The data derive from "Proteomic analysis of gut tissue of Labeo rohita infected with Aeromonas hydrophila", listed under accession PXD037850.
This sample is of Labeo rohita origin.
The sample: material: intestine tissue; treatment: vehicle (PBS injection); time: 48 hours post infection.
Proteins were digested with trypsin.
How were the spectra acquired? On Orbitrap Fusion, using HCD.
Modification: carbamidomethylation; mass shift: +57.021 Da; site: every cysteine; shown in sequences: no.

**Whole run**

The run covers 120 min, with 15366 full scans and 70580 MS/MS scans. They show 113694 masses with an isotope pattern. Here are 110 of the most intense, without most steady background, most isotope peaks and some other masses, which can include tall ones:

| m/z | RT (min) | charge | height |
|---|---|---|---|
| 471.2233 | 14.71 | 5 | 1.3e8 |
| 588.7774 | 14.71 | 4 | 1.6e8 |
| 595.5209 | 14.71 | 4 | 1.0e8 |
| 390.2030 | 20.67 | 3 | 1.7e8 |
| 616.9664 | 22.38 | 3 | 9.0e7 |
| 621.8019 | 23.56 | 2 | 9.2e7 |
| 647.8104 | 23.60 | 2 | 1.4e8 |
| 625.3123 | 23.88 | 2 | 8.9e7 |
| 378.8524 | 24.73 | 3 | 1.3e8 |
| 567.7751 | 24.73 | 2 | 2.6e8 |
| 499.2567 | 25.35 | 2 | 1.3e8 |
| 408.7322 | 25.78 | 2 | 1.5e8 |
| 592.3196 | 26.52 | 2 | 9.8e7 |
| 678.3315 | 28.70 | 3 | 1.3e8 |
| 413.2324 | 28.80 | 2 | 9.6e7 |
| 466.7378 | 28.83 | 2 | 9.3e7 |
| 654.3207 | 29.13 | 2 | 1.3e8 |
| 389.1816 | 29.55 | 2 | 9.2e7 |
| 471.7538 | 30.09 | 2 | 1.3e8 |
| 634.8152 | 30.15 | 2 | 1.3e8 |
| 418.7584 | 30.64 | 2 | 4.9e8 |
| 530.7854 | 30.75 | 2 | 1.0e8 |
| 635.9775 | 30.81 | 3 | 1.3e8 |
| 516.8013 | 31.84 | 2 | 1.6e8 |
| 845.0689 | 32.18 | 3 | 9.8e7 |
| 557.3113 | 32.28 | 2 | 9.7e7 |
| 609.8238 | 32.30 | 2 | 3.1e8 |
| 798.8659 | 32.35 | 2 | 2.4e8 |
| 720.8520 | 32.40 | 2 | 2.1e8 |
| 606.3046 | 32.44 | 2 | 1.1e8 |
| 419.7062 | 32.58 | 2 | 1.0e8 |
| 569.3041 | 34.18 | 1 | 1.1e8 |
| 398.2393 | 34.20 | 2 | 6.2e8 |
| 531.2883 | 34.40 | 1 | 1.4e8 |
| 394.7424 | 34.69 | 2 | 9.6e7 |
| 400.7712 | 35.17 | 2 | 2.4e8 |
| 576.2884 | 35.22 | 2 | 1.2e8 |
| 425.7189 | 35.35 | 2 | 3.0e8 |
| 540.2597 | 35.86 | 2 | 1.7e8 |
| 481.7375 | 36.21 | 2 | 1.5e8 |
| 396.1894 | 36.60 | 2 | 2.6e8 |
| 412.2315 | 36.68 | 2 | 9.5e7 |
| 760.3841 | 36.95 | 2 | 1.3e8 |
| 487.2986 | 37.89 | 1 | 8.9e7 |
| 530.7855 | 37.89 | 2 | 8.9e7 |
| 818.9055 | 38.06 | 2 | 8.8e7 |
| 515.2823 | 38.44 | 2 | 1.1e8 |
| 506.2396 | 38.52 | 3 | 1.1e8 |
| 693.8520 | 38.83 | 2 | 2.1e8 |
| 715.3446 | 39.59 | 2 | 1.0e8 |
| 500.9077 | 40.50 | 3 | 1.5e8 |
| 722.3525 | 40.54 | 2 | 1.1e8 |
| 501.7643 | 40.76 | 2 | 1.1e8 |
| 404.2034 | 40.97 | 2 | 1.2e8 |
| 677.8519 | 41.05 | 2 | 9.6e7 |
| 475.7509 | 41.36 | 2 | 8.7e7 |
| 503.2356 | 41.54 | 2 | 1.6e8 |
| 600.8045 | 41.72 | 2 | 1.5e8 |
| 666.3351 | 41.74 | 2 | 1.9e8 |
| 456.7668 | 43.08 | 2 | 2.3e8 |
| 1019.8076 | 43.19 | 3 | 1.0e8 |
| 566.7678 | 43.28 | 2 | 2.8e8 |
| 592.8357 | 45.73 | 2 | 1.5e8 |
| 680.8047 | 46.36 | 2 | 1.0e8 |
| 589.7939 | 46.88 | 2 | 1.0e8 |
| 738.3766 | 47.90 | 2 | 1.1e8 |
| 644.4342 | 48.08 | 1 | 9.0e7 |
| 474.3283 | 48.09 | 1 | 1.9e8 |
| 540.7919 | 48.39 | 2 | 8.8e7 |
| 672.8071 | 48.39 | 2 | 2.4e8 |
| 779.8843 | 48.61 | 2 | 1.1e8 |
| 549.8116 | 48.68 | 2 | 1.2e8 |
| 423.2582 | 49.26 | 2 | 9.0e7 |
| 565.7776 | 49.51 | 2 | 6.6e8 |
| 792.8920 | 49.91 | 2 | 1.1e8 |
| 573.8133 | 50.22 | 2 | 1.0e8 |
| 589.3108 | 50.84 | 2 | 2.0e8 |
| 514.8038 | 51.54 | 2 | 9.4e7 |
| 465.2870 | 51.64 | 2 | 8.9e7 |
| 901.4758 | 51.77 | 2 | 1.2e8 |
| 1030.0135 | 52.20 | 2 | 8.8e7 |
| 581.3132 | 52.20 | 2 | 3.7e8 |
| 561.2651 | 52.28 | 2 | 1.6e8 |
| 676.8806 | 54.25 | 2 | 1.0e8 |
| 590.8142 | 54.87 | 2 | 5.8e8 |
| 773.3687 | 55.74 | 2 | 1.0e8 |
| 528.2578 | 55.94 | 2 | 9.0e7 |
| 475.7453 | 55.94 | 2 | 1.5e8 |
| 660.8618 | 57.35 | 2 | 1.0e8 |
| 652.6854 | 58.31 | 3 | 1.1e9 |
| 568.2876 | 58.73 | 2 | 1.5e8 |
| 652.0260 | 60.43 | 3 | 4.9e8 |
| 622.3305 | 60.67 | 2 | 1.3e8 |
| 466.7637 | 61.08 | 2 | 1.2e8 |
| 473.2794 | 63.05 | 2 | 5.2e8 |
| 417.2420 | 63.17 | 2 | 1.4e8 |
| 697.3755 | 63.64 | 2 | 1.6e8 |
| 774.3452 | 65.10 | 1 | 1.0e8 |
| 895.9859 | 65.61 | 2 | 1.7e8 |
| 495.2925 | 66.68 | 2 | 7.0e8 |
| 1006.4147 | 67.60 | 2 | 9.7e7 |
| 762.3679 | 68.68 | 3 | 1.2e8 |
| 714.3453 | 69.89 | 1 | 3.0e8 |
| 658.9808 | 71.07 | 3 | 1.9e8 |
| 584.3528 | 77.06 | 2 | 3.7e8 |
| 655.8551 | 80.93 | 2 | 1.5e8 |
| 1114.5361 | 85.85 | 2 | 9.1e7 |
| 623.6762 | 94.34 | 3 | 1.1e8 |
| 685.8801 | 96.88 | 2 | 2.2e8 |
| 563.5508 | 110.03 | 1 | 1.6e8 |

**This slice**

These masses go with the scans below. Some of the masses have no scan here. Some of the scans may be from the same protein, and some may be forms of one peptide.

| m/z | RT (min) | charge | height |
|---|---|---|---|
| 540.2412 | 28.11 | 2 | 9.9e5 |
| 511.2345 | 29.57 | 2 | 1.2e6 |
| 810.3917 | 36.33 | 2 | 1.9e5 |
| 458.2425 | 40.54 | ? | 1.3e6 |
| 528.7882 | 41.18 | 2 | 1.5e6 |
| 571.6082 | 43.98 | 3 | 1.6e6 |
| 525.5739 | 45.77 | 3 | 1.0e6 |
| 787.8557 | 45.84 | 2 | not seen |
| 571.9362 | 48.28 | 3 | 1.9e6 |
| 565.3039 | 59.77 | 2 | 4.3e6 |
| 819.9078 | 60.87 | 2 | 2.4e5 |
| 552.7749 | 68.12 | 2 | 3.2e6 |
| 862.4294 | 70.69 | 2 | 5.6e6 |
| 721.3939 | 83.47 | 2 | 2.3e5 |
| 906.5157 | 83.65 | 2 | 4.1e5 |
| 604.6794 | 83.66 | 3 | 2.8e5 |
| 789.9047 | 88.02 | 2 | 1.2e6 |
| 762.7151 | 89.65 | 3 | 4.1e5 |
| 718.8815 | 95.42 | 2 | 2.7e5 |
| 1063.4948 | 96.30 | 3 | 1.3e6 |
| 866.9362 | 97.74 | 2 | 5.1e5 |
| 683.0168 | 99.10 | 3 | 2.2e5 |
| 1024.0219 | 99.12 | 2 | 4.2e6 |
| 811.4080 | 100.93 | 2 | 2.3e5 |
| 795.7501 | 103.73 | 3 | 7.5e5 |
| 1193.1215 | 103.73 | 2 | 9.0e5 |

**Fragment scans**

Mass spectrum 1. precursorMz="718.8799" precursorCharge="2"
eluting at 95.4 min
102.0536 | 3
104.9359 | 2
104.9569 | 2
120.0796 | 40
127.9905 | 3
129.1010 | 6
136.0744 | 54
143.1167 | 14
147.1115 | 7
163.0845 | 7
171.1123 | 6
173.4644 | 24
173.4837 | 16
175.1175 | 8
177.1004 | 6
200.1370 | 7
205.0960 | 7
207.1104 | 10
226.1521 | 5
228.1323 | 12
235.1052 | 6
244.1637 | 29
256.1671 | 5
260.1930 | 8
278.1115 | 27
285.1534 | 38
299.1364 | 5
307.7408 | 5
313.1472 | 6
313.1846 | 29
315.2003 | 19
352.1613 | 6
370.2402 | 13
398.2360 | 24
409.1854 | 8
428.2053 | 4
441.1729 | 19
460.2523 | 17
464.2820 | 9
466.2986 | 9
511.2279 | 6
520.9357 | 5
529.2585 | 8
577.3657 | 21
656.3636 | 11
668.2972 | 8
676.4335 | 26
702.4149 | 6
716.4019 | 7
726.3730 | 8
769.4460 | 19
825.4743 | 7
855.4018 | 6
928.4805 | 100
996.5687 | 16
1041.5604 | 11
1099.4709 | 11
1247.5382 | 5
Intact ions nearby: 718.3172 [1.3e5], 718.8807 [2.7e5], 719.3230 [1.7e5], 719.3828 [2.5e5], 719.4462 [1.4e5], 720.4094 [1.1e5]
Call: (+43.01)-AYYNILNQVAPK
Chance of being right: 85%
Lower-ranked matches: none found
Matched peaks: 136.0744 -> immonium Y, 244.1637 -> y2, 278.1115 -> b2, 315.2003 -> y3, 769.4460 -> y7, 441.1729 -> b3, 996.5687 -> y9, 656.3636 -> y6, 668.2972 -> b5, 147.1115 -> y1, 129.1010 -> y1-H2O, 226.1521 -> y2-H2O

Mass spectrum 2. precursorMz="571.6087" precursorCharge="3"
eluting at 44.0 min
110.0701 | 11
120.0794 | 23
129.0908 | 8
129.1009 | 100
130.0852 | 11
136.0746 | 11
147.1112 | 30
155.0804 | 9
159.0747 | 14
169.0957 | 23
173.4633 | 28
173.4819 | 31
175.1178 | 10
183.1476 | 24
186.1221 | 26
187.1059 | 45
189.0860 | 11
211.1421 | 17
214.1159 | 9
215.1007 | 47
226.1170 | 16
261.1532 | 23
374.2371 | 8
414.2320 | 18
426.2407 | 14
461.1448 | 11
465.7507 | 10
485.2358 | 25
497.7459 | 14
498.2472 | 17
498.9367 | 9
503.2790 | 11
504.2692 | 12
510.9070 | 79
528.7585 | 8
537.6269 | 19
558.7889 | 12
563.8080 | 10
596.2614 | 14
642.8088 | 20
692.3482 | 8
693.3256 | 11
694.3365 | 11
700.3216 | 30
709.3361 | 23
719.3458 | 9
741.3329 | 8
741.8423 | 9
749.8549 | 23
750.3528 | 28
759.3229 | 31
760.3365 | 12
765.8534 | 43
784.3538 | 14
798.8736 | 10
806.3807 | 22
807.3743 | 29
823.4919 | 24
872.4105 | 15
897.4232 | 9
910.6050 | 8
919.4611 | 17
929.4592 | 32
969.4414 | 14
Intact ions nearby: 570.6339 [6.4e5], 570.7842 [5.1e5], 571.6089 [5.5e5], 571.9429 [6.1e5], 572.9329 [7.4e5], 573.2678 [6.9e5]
Call: VDVDGNGHISTDELNK
Chance of being right: 99%
Lower-ranked matches: none found
Matched peaks: 129.1009 -> y1-H2O, 215.1007 -> b2, 187.1059 -> a2, 147.1112 -> y1, 700.3216 -> y13^2, 807.3743 -> y15^2, 750.3528 -> y14^2+i, 261.1532 -> y2, 749.8549 -> y14^2, 806.3807 -> y7, 642.8088 -> y12^2, 919.4611 -> y8, 503.2790 -> y4, 130.0852 -> y1-NH3, 110.0701 -> immonium H, 719.3458 -> y6, 374.2371 -> y3, 528.7585 -> y9^2, 741.3329 -> y14-NH3^2

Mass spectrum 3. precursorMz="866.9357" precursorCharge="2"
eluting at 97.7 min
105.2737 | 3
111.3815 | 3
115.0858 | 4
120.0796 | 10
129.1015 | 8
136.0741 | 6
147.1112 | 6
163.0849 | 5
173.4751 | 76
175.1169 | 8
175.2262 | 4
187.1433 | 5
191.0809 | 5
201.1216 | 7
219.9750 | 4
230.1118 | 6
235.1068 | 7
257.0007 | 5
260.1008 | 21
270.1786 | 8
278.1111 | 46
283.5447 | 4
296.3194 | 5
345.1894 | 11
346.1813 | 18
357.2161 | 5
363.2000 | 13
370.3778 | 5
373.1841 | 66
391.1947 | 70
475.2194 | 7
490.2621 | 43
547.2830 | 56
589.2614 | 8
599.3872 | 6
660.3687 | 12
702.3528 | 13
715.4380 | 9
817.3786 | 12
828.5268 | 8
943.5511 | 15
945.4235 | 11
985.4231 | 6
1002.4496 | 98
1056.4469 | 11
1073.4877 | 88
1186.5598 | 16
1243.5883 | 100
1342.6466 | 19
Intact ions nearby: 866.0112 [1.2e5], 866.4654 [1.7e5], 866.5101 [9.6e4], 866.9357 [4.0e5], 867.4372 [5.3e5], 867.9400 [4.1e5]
Call: (+43.01)-FSLVGIAGQDLNEGNR
Chance of being right: 90%
Lower-ranked matches: none found
Matched peaks: 1243.5883 -> y12, 1002.4496 -> y9, 1073.4877 -> y10, 391.1947 -> b3, 373.1841 -> b3-H2O, 547.2830 -> b5, 278.1111 -> b2, 490.2621 -> b4, 260.1008 -> b2-H2O, 1342.6466 -> y13, 346.1813 -> y3, 1186.5598 -> y11, 363.2000 -> a3, 702.3528 -> y6, 660.3687 -> b6, 817.3786 -> y7, 945.4235 -> y8, 1056.4469 -> y10-NH3, 120.0796 -> immonium F, 270.1786 -> internal LVG, 589.2614 -> y5, 175.1169 -> y1, 201.1216 -> internal SL, 475.2194 -> y4, 985.4231 -> y9-NH3, 191.0809 -> b1, 163.0849 -> a1

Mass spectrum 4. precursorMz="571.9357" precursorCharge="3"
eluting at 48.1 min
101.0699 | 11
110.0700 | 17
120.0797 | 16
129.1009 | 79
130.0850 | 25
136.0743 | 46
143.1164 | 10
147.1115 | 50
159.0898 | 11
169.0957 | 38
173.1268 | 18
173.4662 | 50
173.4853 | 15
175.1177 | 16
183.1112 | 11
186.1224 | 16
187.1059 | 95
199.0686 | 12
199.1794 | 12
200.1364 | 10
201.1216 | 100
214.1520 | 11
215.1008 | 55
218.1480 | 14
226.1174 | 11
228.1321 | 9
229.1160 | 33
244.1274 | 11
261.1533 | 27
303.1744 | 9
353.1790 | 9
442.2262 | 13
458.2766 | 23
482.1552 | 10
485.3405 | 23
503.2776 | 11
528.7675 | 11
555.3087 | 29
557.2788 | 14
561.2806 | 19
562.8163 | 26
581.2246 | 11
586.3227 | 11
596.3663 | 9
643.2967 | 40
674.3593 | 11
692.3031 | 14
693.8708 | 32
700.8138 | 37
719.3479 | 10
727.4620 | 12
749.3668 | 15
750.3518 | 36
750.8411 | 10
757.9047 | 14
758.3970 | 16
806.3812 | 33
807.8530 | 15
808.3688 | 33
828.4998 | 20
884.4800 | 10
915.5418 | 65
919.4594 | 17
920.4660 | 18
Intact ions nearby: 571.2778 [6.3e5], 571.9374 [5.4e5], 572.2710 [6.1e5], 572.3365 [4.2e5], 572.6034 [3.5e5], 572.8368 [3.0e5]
Relative to scan 2, this peptide measures about 0.98 Da heavier. Recurring here: scan 2's b2, y1, y2, y4, y6, y7, y8 and y9^2. Moved by the same mass, divided by the ion's charge: that scan's y12^2 to 643.2967, y13^2 to 700.8138, y14^2 to 750.3518, y15^2 to 807.8530.
Call: VDVDGN(+0.98)GHISTDELNK
Chance of being right: 95%
Lower-ranked matches: none found
Matched peaks: 187.1059 -> a2, 129.1009 -> y1-H2O, 215.1008 -> b2, 147.1115 -> y1, 643.2967 -> y12^2, 700.8138 -> y13^2, 750.3518 -> y14^2, 806.3812 -> y7, 261.1533 -> y2, 130.0850 -> y1-NH3, 920.4660 -> y8+i, 110.0700 -> immonium H, 919.4594 -> y8, 807.8530 -> y15^2, 557.2788 -> y10^2, 692.3031 -> y13-NH3^2, 528.7675 -> y9^2, 503.2776 -> y4, 244.1274 -> y2-NH3, 719.3479 -> y6

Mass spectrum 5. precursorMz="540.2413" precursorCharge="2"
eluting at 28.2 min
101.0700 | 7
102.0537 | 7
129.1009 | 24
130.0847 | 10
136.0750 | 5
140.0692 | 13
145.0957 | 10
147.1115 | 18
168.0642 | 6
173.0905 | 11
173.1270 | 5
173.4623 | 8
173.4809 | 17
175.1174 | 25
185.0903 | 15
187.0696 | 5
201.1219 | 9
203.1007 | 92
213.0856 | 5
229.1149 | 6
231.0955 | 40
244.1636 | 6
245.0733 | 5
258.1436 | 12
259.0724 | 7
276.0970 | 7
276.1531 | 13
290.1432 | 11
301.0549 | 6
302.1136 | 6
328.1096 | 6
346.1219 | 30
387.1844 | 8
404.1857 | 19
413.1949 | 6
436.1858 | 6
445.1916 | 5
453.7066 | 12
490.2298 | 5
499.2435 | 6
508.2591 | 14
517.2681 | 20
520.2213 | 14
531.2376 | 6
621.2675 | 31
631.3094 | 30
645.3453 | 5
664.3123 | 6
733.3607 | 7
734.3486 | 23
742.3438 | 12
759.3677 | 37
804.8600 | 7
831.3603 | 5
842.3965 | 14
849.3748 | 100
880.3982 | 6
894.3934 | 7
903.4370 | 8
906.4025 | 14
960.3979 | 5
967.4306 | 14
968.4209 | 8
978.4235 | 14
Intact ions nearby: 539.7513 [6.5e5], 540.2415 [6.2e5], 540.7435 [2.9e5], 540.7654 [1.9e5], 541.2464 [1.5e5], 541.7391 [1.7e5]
Call: TEDLTDEEK
Chance of being right: 99%
Lower-ranked matches: none found
Matched peaks: 849.3748 -> y7, 203.1007 -> a2, 231.0955 -> b2, 621.2675 -> y5, 346.1219 -> b3, 129.1009 -> y1-H2O, 734.3486 -> y6, 147.1115 -> y1, 520.2213 -> y4, 978.4235 -> y8, 276.1531 -> y2, 258.1436 -> y2-H2O, 130.0847 -> y1-NH3, 201.1219 -> internal DL-CO, 387.1844 -> y3-H2O, 102.0537 -> immonium E, 328.1096 -> b3-H2O, 229.1149 -> internal DL, 831.3603 -> y7-H2O, 445.1916 -> internal DLTD, 213.0856 -> b2-H2O, 245.0733 -> internal ED
Probably mixed in: ATM(+15.99)QNLNDR/2 at m/z 539.75, with 173.0905 -> b2, 175.1174 -> y1, 290.1432 -> y2, 404.1857 -> y3, 517.2681 -> y4, 631.3094 -> y5, 759.3677 -> y6, 906.4025 -> y7

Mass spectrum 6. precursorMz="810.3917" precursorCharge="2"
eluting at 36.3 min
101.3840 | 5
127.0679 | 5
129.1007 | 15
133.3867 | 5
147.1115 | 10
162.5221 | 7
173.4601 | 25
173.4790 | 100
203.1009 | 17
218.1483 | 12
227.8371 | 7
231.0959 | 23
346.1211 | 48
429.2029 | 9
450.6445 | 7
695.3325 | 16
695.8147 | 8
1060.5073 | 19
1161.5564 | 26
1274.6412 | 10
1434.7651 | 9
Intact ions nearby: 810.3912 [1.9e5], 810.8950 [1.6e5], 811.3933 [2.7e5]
Relative to scan 5, this peptide measures about 540.30 Da heavier. Recurring here: scan 5's b2, b3 and y1. Moved by the same mass: scan 5's y4 to 1060.5073 (y9 here), y5 to 1161.5564 (y10 here), y6 to 1274.6412 (y11 here).
Call: TEDLTDEEKLNNAK
Chance of being right: 90%
Lower-ranked matches: none found
Matched peaks: 346.1211 -> b3, 1161.5564 -> y10, 231.0959 -> b2, 1060.5073 -> y9, 203.1009 -> a2, 695.3325 -> y12^2, 129.1007 -> y1-H2O, 218.1483 -> y2, 147.1115 -> y1, 1274.6412 -> y11, 429.2029 -> y4-NH3

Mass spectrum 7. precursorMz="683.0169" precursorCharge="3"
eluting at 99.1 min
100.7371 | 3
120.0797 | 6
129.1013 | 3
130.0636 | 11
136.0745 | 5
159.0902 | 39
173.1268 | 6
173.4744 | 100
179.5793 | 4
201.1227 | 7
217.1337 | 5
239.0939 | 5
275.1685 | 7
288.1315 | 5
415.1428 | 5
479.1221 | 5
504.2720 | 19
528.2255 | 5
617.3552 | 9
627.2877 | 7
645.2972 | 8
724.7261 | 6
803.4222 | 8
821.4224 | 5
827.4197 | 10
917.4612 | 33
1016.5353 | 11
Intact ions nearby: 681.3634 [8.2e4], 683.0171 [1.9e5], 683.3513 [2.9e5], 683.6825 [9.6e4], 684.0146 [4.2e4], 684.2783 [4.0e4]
Call: VTDDTIVTWVNDALTQAGK
Chance of being right: 90%
Lower-ranked matches: none found
Matched peaks: 159.0902 -> immonium W, 917.4612 -> y9, 504.2720 -> y5, 1016.5353 -> y10, 827.4197 -> b8-H2O, 617.3552 -> y6, 803.4222 -> y8, 645.2972 -> b6, 275.1685 -> y3, 201.1227 -> b2, 627.2877 -> b6-H2O, 173.1268 -> a2, 288.1315 -> internal TW, 129.1013 -> y1-H2O

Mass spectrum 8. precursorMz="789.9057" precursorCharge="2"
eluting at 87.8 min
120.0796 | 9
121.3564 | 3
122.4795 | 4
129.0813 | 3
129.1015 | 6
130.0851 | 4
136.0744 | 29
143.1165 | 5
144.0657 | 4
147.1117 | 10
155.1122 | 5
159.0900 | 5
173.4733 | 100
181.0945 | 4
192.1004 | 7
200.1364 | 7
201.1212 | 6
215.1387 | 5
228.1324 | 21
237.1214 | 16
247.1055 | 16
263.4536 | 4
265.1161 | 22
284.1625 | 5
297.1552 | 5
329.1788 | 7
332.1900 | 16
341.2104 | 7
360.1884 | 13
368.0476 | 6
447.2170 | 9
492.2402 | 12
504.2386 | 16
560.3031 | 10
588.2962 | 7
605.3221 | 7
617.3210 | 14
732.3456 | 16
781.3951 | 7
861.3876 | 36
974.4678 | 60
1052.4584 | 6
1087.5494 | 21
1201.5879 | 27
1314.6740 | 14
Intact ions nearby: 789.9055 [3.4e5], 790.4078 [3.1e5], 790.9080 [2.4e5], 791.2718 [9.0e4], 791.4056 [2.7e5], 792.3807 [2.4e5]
Call: YTLNILEDLGDGQK
Chance of being right: 99%
Lower-ranked matches: none found
Matched peaks: 974.4678 -> y9, 861.3876 -> y8, 136.0744 -> immonium Y, 1201.5879 -> y11, 265.1161 -> b2, 1087.5494 -> y10, 228.1324 -> internal LN, 247.1055 -> b2-H2O, 732.3456 -> y7, 237.1214 -> a2, 332.1900 -> y3, 504.2386 -> y5, 1314.6740 -> y12, 617.3210 -> y6, 360.1884 -> b3-H2O, 492.2402 -> b4, 147.1117 -> y1, 447.2170 -> y4, 200.1364 -> internal LN-CO, 781.3951 -> precursor-NH3^2, 329.1788 -> internal TLN, 605.3221 -> b5, 588.2962 -> b5-NH3, 129.1015 -> y1-H2O, 215.1387 -> internal TL, 130.0851 -> y1-NH3

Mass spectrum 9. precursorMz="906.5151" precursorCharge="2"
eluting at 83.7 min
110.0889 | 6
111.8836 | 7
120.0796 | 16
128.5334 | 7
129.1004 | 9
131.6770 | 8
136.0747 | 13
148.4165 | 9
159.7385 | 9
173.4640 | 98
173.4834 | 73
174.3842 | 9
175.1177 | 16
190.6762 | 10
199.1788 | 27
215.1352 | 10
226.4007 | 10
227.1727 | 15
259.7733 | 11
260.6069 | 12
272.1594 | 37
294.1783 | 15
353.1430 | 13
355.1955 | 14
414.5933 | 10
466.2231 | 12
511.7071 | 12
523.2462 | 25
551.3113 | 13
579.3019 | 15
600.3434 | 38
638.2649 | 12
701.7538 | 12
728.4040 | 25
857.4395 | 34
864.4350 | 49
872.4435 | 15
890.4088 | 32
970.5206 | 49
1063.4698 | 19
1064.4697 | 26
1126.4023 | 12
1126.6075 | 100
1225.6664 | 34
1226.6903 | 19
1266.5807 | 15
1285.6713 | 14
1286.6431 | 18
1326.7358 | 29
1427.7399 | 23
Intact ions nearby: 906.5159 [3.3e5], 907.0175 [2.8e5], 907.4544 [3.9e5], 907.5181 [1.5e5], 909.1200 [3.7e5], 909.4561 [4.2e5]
Call: SAILTTVGVLEQPLGSAR
Chance of being right: 99%
Lower-ranked matches: none found
Matched peaks: 1126.6075 -> y11, 970.5206 -> y9, 600.3434 -> y6, 272.1594 -> b3, 857.4395 -> y8, 1225.6664 -> y12, 1326.7358 -> y13, 728.4040 -> y7, 175.1177 -> y1, 355.1955 -> internal PLGS

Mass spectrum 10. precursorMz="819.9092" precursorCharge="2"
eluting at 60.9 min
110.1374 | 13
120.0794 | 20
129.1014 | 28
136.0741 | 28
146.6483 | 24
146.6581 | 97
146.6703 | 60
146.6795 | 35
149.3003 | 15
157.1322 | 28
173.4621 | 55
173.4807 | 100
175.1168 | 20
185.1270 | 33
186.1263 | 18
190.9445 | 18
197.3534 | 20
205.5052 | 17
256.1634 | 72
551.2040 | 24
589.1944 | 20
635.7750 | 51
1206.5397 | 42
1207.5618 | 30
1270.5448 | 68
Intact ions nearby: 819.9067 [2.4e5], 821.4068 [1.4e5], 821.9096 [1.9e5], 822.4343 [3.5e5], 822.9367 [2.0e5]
Call: unknown

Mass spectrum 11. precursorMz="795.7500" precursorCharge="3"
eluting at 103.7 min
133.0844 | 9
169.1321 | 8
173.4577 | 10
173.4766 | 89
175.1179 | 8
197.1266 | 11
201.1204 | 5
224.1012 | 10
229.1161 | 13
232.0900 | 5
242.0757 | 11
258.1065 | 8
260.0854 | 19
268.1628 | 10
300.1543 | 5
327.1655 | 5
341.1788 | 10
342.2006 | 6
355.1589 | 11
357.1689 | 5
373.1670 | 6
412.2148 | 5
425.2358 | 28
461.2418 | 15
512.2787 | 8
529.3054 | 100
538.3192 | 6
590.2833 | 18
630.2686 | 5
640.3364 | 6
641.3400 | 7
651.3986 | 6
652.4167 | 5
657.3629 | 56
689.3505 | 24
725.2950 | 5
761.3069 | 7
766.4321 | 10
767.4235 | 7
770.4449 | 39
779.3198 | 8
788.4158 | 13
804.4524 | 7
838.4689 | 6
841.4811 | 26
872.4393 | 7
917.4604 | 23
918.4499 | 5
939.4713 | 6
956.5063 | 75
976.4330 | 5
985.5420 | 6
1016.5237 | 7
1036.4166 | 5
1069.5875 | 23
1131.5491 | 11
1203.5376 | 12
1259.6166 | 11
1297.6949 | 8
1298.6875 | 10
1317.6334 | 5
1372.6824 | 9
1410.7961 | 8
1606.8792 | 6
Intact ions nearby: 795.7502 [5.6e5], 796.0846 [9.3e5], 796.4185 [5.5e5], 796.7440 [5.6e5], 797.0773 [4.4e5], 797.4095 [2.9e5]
Call: DGSISTSMPVLDLIDAIQPGSIR
Chance of being right: 99%
Lower-ranked matches: none found
Matched peaks: 529.3054 -> y5, 956.5063 -> y9, 657.3629 -> y6, 770.4449 -> y7, 425.2358 -> internal PVLD, 841.4811 -> y8, 1069.5875 -> y10, 260.0854 -> b3, 229.1161 -> internal LD, 1203.5376 -> b12, 197.1266 -> internal PV, 242.0757 -> b3-H2O, 355.1589 -> b4-H2O, 1298.6875 -> y12+i, 175.1179 -> y1, 1297.6949 -> y12, 779.3198 -> b8, 169.1321 -> internal PV-CO, 1410.7961 -> y13, 512.2787 -> y5-NH3, 761.3069 -> b8-H2O, 342.2006 -> internal LDL, 939.4713 -> y9-NH3, 373.1670 -> b4, 1606.8792 -> y15, 640.3364 -> y6-NH3, 538.3192 -> internal PVLDL, 651.3986 -> internal PVLDLI, 201.1204 -> internal SI, 300.1543 -> internal IDA, 232.0900 -> a3, 630.2686 -> b7-H2O

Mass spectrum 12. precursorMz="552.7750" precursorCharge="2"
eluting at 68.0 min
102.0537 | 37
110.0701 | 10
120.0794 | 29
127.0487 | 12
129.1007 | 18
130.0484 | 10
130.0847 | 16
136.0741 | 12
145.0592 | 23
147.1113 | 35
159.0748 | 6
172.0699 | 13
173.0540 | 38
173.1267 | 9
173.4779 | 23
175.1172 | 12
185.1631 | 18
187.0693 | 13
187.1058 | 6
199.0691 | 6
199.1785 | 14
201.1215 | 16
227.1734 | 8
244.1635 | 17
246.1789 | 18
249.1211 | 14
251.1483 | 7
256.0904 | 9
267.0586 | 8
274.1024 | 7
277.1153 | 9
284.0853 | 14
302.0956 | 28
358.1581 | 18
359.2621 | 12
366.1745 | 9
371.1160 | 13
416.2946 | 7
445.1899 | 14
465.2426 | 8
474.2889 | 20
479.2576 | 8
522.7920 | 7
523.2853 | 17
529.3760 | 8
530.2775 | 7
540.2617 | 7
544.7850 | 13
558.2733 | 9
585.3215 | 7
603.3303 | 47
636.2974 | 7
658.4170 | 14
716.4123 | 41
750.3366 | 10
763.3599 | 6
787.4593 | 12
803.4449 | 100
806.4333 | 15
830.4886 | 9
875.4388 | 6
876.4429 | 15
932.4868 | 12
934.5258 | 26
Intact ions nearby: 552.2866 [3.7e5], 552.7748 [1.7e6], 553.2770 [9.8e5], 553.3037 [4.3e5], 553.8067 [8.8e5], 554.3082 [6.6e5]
Call: DGESLEDLVK
Chance of being right: 99%
Lower-ranked matches: none found
Matched peaks: 803.4449 -> y7, 603.3303 -> y5, 716.4123 -> y6, 173.0540 -> b2, 102.0537 -> immonium E, 147.1113 -> y1, 302.0956 -> b3, 145.0592 -> a2, 474.2889 -> y4, 358.1581 -> internal LED, 246.1789 -> y2, 129.1007 -> y1-H2O, 201.1215 -> internal SL, 130.0847 -> y1-NH3, 445.1899 -> internal SLED, 284.0853 -> b3-H2O, 187.0693 -> internal GE, 371.1160 -> b4-H2O, 932.4868 -> y8, 359.2621 -> y3, 173.1267 -> internal SL-CO, 274.1024 -> a3, 585.3215 -> y5-H2O, 159.0748 -> internal GE-CO
Probably mixed in: VDIHLLDVNDNYPK/3 at m/z 552.29, with 244.1635 -> y2, 465.2426 -> b4, 636.2974 -> y5, 750.3366 -> y6, 806.4333 -> b7

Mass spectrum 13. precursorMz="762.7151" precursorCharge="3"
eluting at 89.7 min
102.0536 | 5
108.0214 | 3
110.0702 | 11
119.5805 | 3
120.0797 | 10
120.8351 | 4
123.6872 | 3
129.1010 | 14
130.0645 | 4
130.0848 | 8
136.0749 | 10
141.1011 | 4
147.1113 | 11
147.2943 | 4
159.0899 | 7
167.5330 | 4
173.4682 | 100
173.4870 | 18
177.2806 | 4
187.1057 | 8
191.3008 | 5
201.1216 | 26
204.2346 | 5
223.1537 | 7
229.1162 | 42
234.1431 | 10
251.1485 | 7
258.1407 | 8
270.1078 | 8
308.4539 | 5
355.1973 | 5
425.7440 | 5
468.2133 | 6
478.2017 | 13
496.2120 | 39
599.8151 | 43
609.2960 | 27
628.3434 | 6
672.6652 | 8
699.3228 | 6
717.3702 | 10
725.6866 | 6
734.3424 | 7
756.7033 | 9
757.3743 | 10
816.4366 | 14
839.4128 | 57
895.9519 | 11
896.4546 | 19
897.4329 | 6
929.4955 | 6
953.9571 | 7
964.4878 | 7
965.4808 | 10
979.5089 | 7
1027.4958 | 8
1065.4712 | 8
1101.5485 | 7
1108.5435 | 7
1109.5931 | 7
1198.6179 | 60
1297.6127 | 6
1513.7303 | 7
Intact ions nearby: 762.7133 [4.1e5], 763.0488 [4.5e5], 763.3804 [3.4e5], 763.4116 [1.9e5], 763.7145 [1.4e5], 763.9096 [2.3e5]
Call: (+42.01)-AGTSHIPTEELEELREAFSK
Chance of being right: 90%
Lower-ranked matches: none found
Matched peaks: 839.4128 -> y14^2, 496.2120 -> b5, 609.2960 -> b6, 896.4546 -> y15^2+i, 129.1010 -> y1-H2O, 478.2017 -> b5-H2O, 895.9519 -> y15^2, 147.1113 -> y1, 110.0702 -> immonium H, 120.0797 -> immonium F, 234.1431 -> y2, 756.7033 -> precursor-H2O^3, 130.0848 -> y1-NH3, 1065.4712 -> b10, 979.5089 -> y8, 964.4878 -> y16^2, 1108.5435 -> y9, 468.2133 -> a5, 425.7440 -> y7^2, 102.0536 -> immonium E

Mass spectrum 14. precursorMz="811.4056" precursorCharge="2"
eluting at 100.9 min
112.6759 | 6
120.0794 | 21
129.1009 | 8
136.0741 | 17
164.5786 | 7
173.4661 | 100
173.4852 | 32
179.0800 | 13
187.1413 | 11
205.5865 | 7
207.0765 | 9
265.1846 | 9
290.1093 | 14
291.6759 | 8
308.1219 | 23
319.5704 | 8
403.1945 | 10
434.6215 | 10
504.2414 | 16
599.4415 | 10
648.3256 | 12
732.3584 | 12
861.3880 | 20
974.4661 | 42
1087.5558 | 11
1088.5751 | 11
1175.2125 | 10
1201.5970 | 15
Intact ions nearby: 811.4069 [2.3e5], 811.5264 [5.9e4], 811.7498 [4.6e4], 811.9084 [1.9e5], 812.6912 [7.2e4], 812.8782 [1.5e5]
Compared with scan 8, the neutral mass is about 43.00 Da heavier. Recurring here: scan 8's y5, y7, y8, y9, y10 and y11. Moved by the same mass: scan 8's b2 to 308.1219, b5 to 648.3256.
Call: (+43.01)-YTLNILEDLGDGQK
Chance of being right: 85%
Lower-ranked matches: none found
Matched peaks: 974.4661 -> y9, 308.1219 -> b2, 861.3880 -> y8, 136.0741 -> immonium Y, 504.2414 -> y5, 1201.5970 -> y11, 290.1093 -> b2-H2O, 179.0800 -> a1, 732.3584 -> y7, 648.3256 -> b5, 1087.5558 -> y10, 403.1945 -> b3-H2O, 207.0765 -> b1, 129.1009 -> y1-H2O

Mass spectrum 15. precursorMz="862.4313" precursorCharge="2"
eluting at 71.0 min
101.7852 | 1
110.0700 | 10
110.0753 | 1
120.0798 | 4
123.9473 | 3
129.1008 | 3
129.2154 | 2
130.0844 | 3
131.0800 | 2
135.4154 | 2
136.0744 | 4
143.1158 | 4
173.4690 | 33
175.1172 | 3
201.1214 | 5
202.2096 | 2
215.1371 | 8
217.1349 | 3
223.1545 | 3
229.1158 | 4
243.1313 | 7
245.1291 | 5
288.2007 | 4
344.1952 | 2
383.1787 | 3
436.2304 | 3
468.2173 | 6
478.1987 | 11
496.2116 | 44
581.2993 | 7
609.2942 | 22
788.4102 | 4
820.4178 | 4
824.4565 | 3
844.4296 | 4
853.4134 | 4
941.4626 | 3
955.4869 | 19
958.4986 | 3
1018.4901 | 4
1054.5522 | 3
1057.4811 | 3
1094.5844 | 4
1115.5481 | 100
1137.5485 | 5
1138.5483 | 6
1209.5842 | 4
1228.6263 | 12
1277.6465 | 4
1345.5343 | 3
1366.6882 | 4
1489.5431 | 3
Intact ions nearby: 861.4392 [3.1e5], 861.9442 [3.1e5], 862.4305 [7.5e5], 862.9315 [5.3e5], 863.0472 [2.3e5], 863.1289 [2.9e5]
Call: (+42.01)-AGTSHIPTEELEELR
Chance of being right: 90%
Lower-ranked matches: none found
Matched peaks: 1115.5481 -> y9, 496.2116 -> b5, 609.2942 -> b6, 1228.6263 -> y10, 478.1987 -> b5-H2O, 110.0700 -> immonium H, 215.1371 -> internal EL-CO, 243.1313 -> internal EL, 581.2993 -> a6, 468.2173 -> a5, 853.4134 -> precursor-H2O^2, 1018.4901 -> y8, 788.4102 -> y6, 288.2007 -> y2, 175.1172 -> y1

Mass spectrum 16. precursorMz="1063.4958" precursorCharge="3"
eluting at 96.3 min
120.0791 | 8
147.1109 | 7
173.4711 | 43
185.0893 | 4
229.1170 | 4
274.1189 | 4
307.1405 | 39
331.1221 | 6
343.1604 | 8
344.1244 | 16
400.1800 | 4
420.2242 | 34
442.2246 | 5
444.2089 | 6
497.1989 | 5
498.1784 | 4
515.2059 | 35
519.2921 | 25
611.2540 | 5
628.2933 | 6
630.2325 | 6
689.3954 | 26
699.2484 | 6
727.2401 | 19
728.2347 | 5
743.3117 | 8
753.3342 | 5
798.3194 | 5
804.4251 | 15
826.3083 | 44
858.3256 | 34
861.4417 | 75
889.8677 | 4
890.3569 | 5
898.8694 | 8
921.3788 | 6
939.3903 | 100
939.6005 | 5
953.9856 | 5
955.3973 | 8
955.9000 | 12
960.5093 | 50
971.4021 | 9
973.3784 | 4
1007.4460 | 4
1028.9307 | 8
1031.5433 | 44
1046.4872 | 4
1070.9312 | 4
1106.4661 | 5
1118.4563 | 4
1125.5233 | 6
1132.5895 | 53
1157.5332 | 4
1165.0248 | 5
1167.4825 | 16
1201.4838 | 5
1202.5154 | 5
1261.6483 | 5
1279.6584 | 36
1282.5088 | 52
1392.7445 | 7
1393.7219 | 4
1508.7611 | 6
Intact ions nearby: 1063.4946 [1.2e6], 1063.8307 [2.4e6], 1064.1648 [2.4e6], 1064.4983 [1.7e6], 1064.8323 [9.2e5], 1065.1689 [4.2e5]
Call: DADCQHVLPMDPSTNDLFTAVGDGIVLCK
Chance of being right: 99%
Lower-ranked matches: none found
Matched peaks: 939.3903 -> b8, 861.4417 -> y8, 1132.5895 -> y11, 1282.5088 -> b11, 960.5093 -> y9, 1031.5433 -> y10, 826.3083 -> b7, 307.1405 -> y2, 1279.6584 -> y12, 515.2059 -> internal PSTND, 420.2242 -> y3, 689.3954 -> y6, 519.2921 -> y4, 727.2401 -> b6, 344.1244 -> internal PMD, 1167.4825 -> b10, 804.4251 -> y7, 955.9000 -> b17^2+i, 955.3973 -> b17^2, 1028.9307 -> b18^2, 343.1604 -> internal NDL, 120.0791 -> immonium F, 1392.7445 -> y13, 147.1109 -> y1, 331.1221 -> internal TND, 1125.5233 -> y21^2, 921.3788 -> b8-H2O, 699.2484 -> a6, 1106.4661 -> b20-NH3^2, 1261.6483 -> y12-H2O, 185.0893 -> internal PS, 229.1170 -> internal DL, 400.1800 -> internal PSTN, 274.1189 -> internal LC

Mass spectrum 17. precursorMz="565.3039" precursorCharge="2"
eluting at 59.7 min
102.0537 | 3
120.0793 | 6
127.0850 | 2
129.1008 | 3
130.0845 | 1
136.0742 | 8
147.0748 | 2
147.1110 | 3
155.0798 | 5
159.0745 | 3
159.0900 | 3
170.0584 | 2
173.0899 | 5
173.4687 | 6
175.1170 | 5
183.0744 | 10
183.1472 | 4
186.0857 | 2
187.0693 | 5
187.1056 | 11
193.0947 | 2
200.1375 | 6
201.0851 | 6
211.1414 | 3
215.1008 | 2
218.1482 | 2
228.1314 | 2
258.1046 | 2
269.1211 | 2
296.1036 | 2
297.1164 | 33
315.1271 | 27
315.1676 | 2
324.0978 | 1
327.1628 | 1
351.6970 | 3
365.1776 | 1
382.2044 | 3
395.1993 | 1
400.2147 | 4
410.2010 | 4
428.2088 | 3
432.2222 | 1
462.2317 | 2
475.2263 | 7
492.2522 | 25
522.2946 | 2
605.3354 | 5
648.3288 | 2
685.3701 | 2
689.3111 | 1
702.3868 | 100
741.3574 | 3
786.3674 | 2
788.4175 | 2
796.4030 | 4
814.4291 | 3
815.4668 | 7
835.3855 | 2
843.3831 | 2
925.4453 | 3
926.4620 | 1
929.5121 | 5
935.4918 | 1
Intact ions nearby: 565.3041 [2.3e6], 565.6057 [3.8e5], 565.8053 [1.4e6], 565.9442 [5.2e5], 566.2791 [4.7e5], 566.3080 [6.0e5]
Call: EANLPLPGYR
Chance of being right: 99%
Lower-ranked matches: none found
Matched peaks: 702.3868 -> y6, 297.1164 -> b3-H2O, 315.1271 -> b3, 492.2522 -> y4, 183.0744 -> b2-H2O, 136.0742 -> immonium Y, 475.2263 -> y4-NH3, 815.4668 -> y7, 200.1375 -> internal NL-CO, 201.0851 -> b2, 929.5121 -> y8, 173.0899 -> a2, 175.1170 -> y1, 605.3354 -> y5, 155.0798 -> internal PG, 183.1472 -> internal LP-CO, 400.2147 -> a4, 410.2010 -> b4-H2O, 102.0537 -> a1, 211.1414 -> internal LP, 428.2088 -> b4, 351.6970 -> y6^2, 186.0857 -> internal AN, 228.1314 -> internal NL, 127.0850 -> internal PG-CO, 395.1993 -> y3

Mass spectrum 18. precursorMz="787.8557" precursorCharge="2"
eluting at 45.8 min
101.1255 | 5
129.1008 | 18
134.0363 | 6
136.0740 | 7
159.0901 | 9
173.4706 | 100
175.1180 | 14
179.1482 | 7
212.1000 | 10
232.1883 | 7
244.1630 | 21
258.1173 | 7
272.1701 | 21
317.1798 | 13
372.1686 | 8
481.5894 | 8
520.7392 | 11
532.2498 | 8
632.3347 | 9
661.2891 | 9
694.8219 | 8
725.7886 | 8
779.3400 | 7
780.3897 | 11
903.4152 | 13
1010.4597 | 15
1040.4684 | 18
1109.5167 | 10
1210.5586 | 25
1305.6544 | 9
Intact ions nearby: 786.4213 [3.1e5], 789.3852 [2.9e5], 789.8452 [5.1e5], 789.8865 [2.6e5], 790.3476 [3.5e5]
Call: WANYHLEEAGCPK
Chance of being right: 99%
Lower-ranked matches: none found
Matched peaks: 244.1630 -> y2, 129.1008 -> y1-H2O, 1040.4684 -> y9, 903.4152 -> y8, 520.7392 -> y9^2, 159.0901 -> immonium W, 661.2891 -> y6, 532.2498 -> y5, 779.3400 -> precursor-NH3^2, 258.1173 -> b2, 136.0740 -> immonium Y

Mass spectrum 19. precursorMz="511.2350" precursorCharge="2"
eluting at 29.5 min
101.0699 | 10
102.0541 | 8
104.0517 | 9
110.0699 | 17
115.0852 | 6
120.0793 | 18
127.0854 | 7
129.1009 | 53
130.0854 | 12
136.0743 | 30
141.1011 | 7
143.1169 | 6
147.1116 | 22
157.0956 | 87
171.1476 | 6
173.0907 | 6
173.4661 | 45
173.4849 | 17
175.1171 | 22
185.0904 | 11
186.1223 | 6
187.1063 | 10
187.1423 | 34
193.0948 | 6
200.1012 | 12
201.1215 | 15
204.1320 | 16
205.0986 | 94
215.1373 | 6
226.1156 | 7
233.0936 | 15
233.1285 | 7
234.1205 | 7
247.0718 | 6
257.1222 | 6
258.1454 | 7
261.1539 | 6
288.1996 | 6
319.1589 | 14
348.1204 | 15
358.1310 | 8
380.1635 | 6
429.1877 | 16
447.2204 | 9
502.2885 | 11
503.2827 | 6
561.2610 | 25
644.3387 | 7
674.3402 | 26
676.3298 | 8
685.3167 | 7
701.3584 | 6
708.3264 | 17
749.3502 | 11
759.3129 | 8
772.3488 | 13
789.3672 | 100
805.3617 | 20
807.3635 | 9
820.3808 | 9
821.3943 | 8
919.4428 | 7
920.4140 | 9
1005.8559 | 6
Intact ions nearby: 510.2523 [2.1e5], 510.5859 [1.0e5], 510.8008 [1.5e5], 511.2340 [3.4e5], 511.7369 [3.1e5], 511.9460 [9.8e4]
Call: TMDLNQDGK
Chance of being right: 99%
Lower-ranked matches: none found
Matched peaks: 789.3672 -> y7, 205.0986 -> a2, 129.1009 -> y1-H2O, 674.3402 -> y6, 561.2610 -> y5, 147.1116 -> y1, 204.1320 -> y2, 348.1204 -> b3, 233.0936 -> b2, 319.1589 -> y3, 772.3488 -> y7-NH3, 130.0854 -> y1-NH3, 187.1063 -> y2-NH3, 101.0699 -> immonium Q, 104.0517 -> immonium M, 920.4140 -> y8, 447.2204 -> y4, 358.1310 -> internal NQD, 186.1223 -> y2-H2O

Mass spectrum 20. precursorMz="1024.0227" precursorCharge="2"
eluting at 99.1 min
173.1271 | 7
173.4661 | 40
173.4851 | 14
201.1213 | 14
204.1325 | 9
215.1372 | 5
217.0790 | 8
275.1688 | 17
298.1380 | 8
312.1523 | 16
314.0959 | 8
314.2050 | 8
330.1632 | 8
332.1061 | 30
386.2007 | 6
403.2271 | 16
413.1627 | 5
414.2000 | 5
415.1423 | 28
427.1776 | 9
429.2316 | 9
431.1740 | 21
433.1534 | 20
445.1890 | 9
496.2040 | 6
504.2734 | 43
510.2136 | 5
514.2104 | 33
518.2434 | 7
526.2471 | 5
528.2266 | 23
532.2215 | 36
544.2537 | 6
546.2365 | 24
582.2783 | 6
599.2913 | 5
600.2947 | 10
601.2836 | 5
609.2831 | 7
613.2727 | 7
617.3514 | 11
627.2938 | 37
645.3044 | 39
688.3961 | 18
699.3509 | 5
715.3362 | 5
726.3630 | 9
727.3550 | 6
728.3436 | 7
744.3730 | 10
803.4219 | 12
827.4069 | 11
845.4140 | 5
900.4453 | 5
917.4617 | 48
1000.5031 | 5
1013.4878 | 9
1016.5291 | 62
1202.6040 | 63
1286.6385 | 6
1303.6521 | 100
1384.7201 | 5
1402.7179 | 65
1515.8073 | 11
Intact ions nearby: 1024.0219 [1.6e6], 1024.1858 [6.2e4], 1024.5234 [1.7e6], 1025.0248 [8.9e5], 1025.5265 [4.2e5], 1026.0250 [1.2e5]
Same neutral mass as scan 7, at another charge and at about the same time. Shared peaks include that scan's b2, b6, y3, y5, y6, y8, y9 and y10.
Call: VTDDTIVTWVNDALTQAGK
Chance of being right: 99%
Lower-ranked matches: none found
Matched peaks: 1303.6521 -> y12, 1402.7179 -> y13, 1202.6040 -> y11, 1016.5291 -> y10, 917.4617 -> y9, 504.2734 -> y5, 645.3044 -> b6, 627.2938 -> b6-H2O, 532.2215 -> b5, 514.2104 -> b5-H2O, 332.1061 -> internal TDD, 431.1740 -> b4, 433.1534 -> internal TDDT, 688.3961 -> y7, 275.1688 -> y3, 403.2271 -> y4, 312.1523 -> internal DTI-H2O, 201.1213 -> b2, 803.4219 -> y8, 617.3514 -> y6, 1515.8073 -> y14, 827.4069 -> b8-H2O, 744.3730 -> b7, 204.1325 -> y2, 445.1890 -> internal DDTI, 726.3630 -> b7-H2O, 429.2316 -> internal DTIV, 1013.4878 -> b9-H2O, 314.2050 -> internal TIV, 298.1380 -> b3-H2O, 217.0790 -> internal TD, 314.0959 -> internal TDD-H2O, 330.1632 -> internal DTI, 173.1271 -> a2, 386.2007 -> y4-NH3, 1286.6385 -> y12-NH3, 845.4140 -> b8, 215.1372 -> internal TI, 1384.7201 -> y13-H2O, 413.1627 -> b4-H2O

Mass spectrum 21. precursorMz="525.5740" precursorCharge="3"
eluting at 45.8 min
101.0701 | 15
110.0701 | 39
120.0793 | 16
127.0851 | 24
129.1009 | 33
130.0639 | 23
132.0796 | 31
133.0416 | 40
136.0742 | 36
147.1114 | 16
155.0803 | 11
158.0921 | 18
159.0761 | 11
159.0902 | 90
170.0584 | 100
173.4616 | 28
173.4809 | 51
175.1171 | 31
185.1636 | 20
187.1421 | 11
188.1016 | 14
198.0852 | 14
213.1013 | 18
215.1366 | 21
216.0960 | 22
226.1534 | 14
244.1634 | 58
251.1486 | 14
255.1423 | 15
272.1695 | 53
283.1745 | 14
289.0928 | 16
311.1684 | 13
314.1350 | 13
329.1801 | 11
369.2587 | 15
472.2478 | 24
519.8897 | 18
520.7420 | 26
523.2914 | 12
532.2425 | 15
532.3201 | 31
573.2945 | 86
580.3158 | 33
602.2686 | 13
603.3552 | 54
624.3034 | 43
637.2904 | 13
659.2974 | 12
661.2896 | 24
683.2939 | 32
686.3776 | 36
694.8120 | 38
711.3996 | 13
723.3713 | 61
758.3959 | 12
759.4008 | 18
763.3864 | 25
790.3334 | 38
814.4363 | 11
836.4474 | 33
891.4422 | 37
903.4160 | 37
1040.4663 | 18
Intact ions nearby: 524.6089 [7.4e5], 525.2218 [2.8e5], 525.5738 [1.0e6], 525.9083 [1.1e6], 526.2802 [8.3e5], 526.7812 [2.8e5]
The same neutral mass as scan 18, in a different charge state and at about the same time. Shared peaks include that scan's y2, y5, y6, y8, y9 and y9^2.
Call: WANYHLEEAGCPK
Chance of being right: 99%
Lower-ranked matches: none found
Matched peaks: 159.0902 -> immonium W, 244.1634 -> y2, 133.0416 -> immonium C(cam), 110.0701 -> immonium H, 694.8120 -> y12^2, 790.3334 -> y7, 903.4160 -> y8, 136.0742 -> immonium Y, 129.1009 -> y1-H2O, 520.7420 -> y9^2, 661.2896 -> y6, 1040.4663 -> y9, 519.8897 -> precursor-NH3^3, 147.1114 -> y1, 289.0928 -> internal AGC, 532.2425 -> y5, 226.1534 -> y2-H2O, 602.2686 -> y10^2, 659.2974 -> y11^2
Probably mixed in: RVLYACQLTAEPR/3 at m/z 526.28, with 175.1171 -> y1, 272.1695 -> y2, 369.2587 -> b3, 472.2478 -> y4, 532.3201 -> b4, 573.2945 -> y5, 603.3552 -> b5, 686.3776 -> y6, 763.3864 -> b6, 814.4363 -> y7, 891.4422 -> b7

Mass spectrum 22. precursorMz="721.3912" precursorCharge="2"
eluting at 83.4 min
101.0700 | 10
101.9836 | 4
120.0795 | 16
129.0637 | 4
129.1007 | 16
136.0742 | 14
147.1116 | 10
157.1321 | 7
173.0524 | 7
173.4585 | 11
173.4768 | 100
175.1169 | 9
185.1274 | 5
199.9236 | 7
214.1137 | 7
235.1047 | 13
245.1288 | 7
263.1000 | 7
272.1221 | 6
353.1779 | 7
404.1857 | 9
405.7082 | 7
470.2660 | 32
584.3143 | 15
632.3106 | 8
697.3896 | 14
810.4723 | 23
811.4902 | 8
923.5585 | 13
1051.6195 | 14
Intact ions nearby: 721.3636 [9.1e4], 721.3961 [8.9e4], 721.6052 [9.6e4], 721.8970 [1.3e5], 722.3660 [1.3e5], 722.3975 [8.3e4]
Call: DFQQLLLNPPTR
Chance of being right: 99%
Lower-ranked matches: none found
Matched peaks: 470.2660 -> y4, 810.4723 -> y7, 120.0795 -> immonium F, 584.3143 -> y5, 1051.6195 -> y9, 697.3896 -> y6, 235.1047 -> a2, 923.5585 -> y8, 101.0700 -> immonium Q, 404.1857 -> internal FQQ, 175.1169 -> y1, 632.3106 -> b5, 263.1000 -> b2

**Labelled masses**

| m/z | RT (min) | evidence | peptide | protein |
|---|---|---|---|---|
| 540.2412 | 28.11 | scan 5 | TEDLTDEEK | Plastin-2 (A0A498MAX9) |
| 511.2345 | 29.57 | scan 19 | TMDLNQDGK | Plastin-2 (A0A498MAX9) |
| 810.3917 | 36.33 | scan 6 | TEDLTDEEKLNNAK | Plastin-2 (A0A498MAX9) |
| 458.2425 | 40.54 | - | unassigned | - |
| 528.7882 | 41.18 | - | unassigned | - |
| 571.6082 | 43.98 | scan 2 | VDVDGNGHISTDELNK | Plastin-2 (A0A498MAX9) |
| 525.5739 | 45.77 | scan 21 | WANYHLEEAGCPK | Plastin-2 (A0A498MAX9) |
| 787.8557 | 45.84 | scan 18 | WANYHLEEAGCPK | Plastin-2 (A0A498MAX9) |
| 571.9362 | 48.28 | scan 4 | VDVDGN(+0.98)GHISTDELNK | Plastin-2 (A0A498MAX9) |
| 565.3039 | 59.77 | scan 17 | EANLPLPGYR | Plastin-2 (A0A498MAX9) |
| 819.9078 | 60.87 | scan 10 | unassigned | - |
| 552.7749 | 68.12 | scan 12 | DGESLEDLVK | Plastin-2 (A0A498MAX9) |
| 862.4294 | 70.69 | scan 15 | (+42.01)-AGTSHIPTEELEELR | Plastin-2 (A0A498MAX9) |
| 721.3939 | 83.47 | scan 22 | DFQQLLLNPPTR | Serine/threonine-protein phosphatase 6 regulatory subunit 2 (A0ABQ8MRA7) |
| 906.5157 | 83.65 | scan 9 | SAILTTVGVLEQPLGSAR | Serine/threonine-protein phosphatase 6 regulatory subunit 2 (A0ABQ8MRA7) |
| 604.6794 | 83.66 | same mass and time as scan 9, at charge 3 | SAILTTVGVLEQPLGSAR | Serine/threonine-protein phosphatase 6 regulatory subunit 2 (A0ABQ8MRA7) |
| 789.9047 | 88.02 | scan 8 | YTLNILEDLGDGQK | Plastin-2 (A0A498MAX9) |
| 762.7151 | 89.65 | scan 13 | (+42.01)-AGTSHIPTEELEELREAFSK | Plastin-2 (A0A498MAX9) |
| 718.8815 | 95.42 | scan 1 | (+43.01)-AYYNILNQVAPK | Plastin-2 (A0A498MAX9) |
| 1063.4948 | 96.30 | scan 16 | DADCQHVLPMDPSTNDLFTAVGDGIVLCK | Plastin-2 (A0A498MAX9) |
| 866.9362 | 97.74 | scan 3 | (+43.01)-FSLVGIAGQDLNEGNR | Plastin-2 (A0A498MAX9) |
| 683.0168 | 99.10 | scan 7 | VTDDTIVTWVNDALTQAGK | Plastin-2 (A0A498MAX9) |
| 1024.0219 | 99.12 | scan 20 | VTDDTIVTWVNDALTQAGK | Plastin-2 (A0A498MAX9) |
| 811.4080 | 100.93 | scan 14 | (+43.01)-YTLNILEDLGDGQK | Plastin-2 (A0A498MAX9) |
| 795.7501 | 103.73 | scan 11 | DGSISTSMPVLDLIDAIQPGSIR | Plastin-2 (A0A498MAX9) |
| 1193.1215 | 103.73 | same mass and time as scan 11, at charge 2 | DGSISTSMPVLDLIDAIQPGSIR | Plastin-2 (A0A498MAX9) |

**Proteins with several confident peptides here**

- Scans 1, 2, 3, 4, 5, 6, 7, 8, 11, 12, 13, 14, 15, 16, 17, 18, 19, 20 and 21: 15 peptides of Plastin-2 (ROHU_026910, A0A498MAX9). These scans cover residues 2-37, 41-50, 61-69, 136-164, 253-262, 272-284, 297-308, 472-487, 501-533, 541-563 and 569-582 of its 625 residues.
- Scans 9 and 22: 2 peptides of Serine/threonine-protein phosphatase 6 regulatory subunit 2 (H4Q32_021620, A0ABQ8MRA7). These scans cover residues 404-433 of its 1086 residues.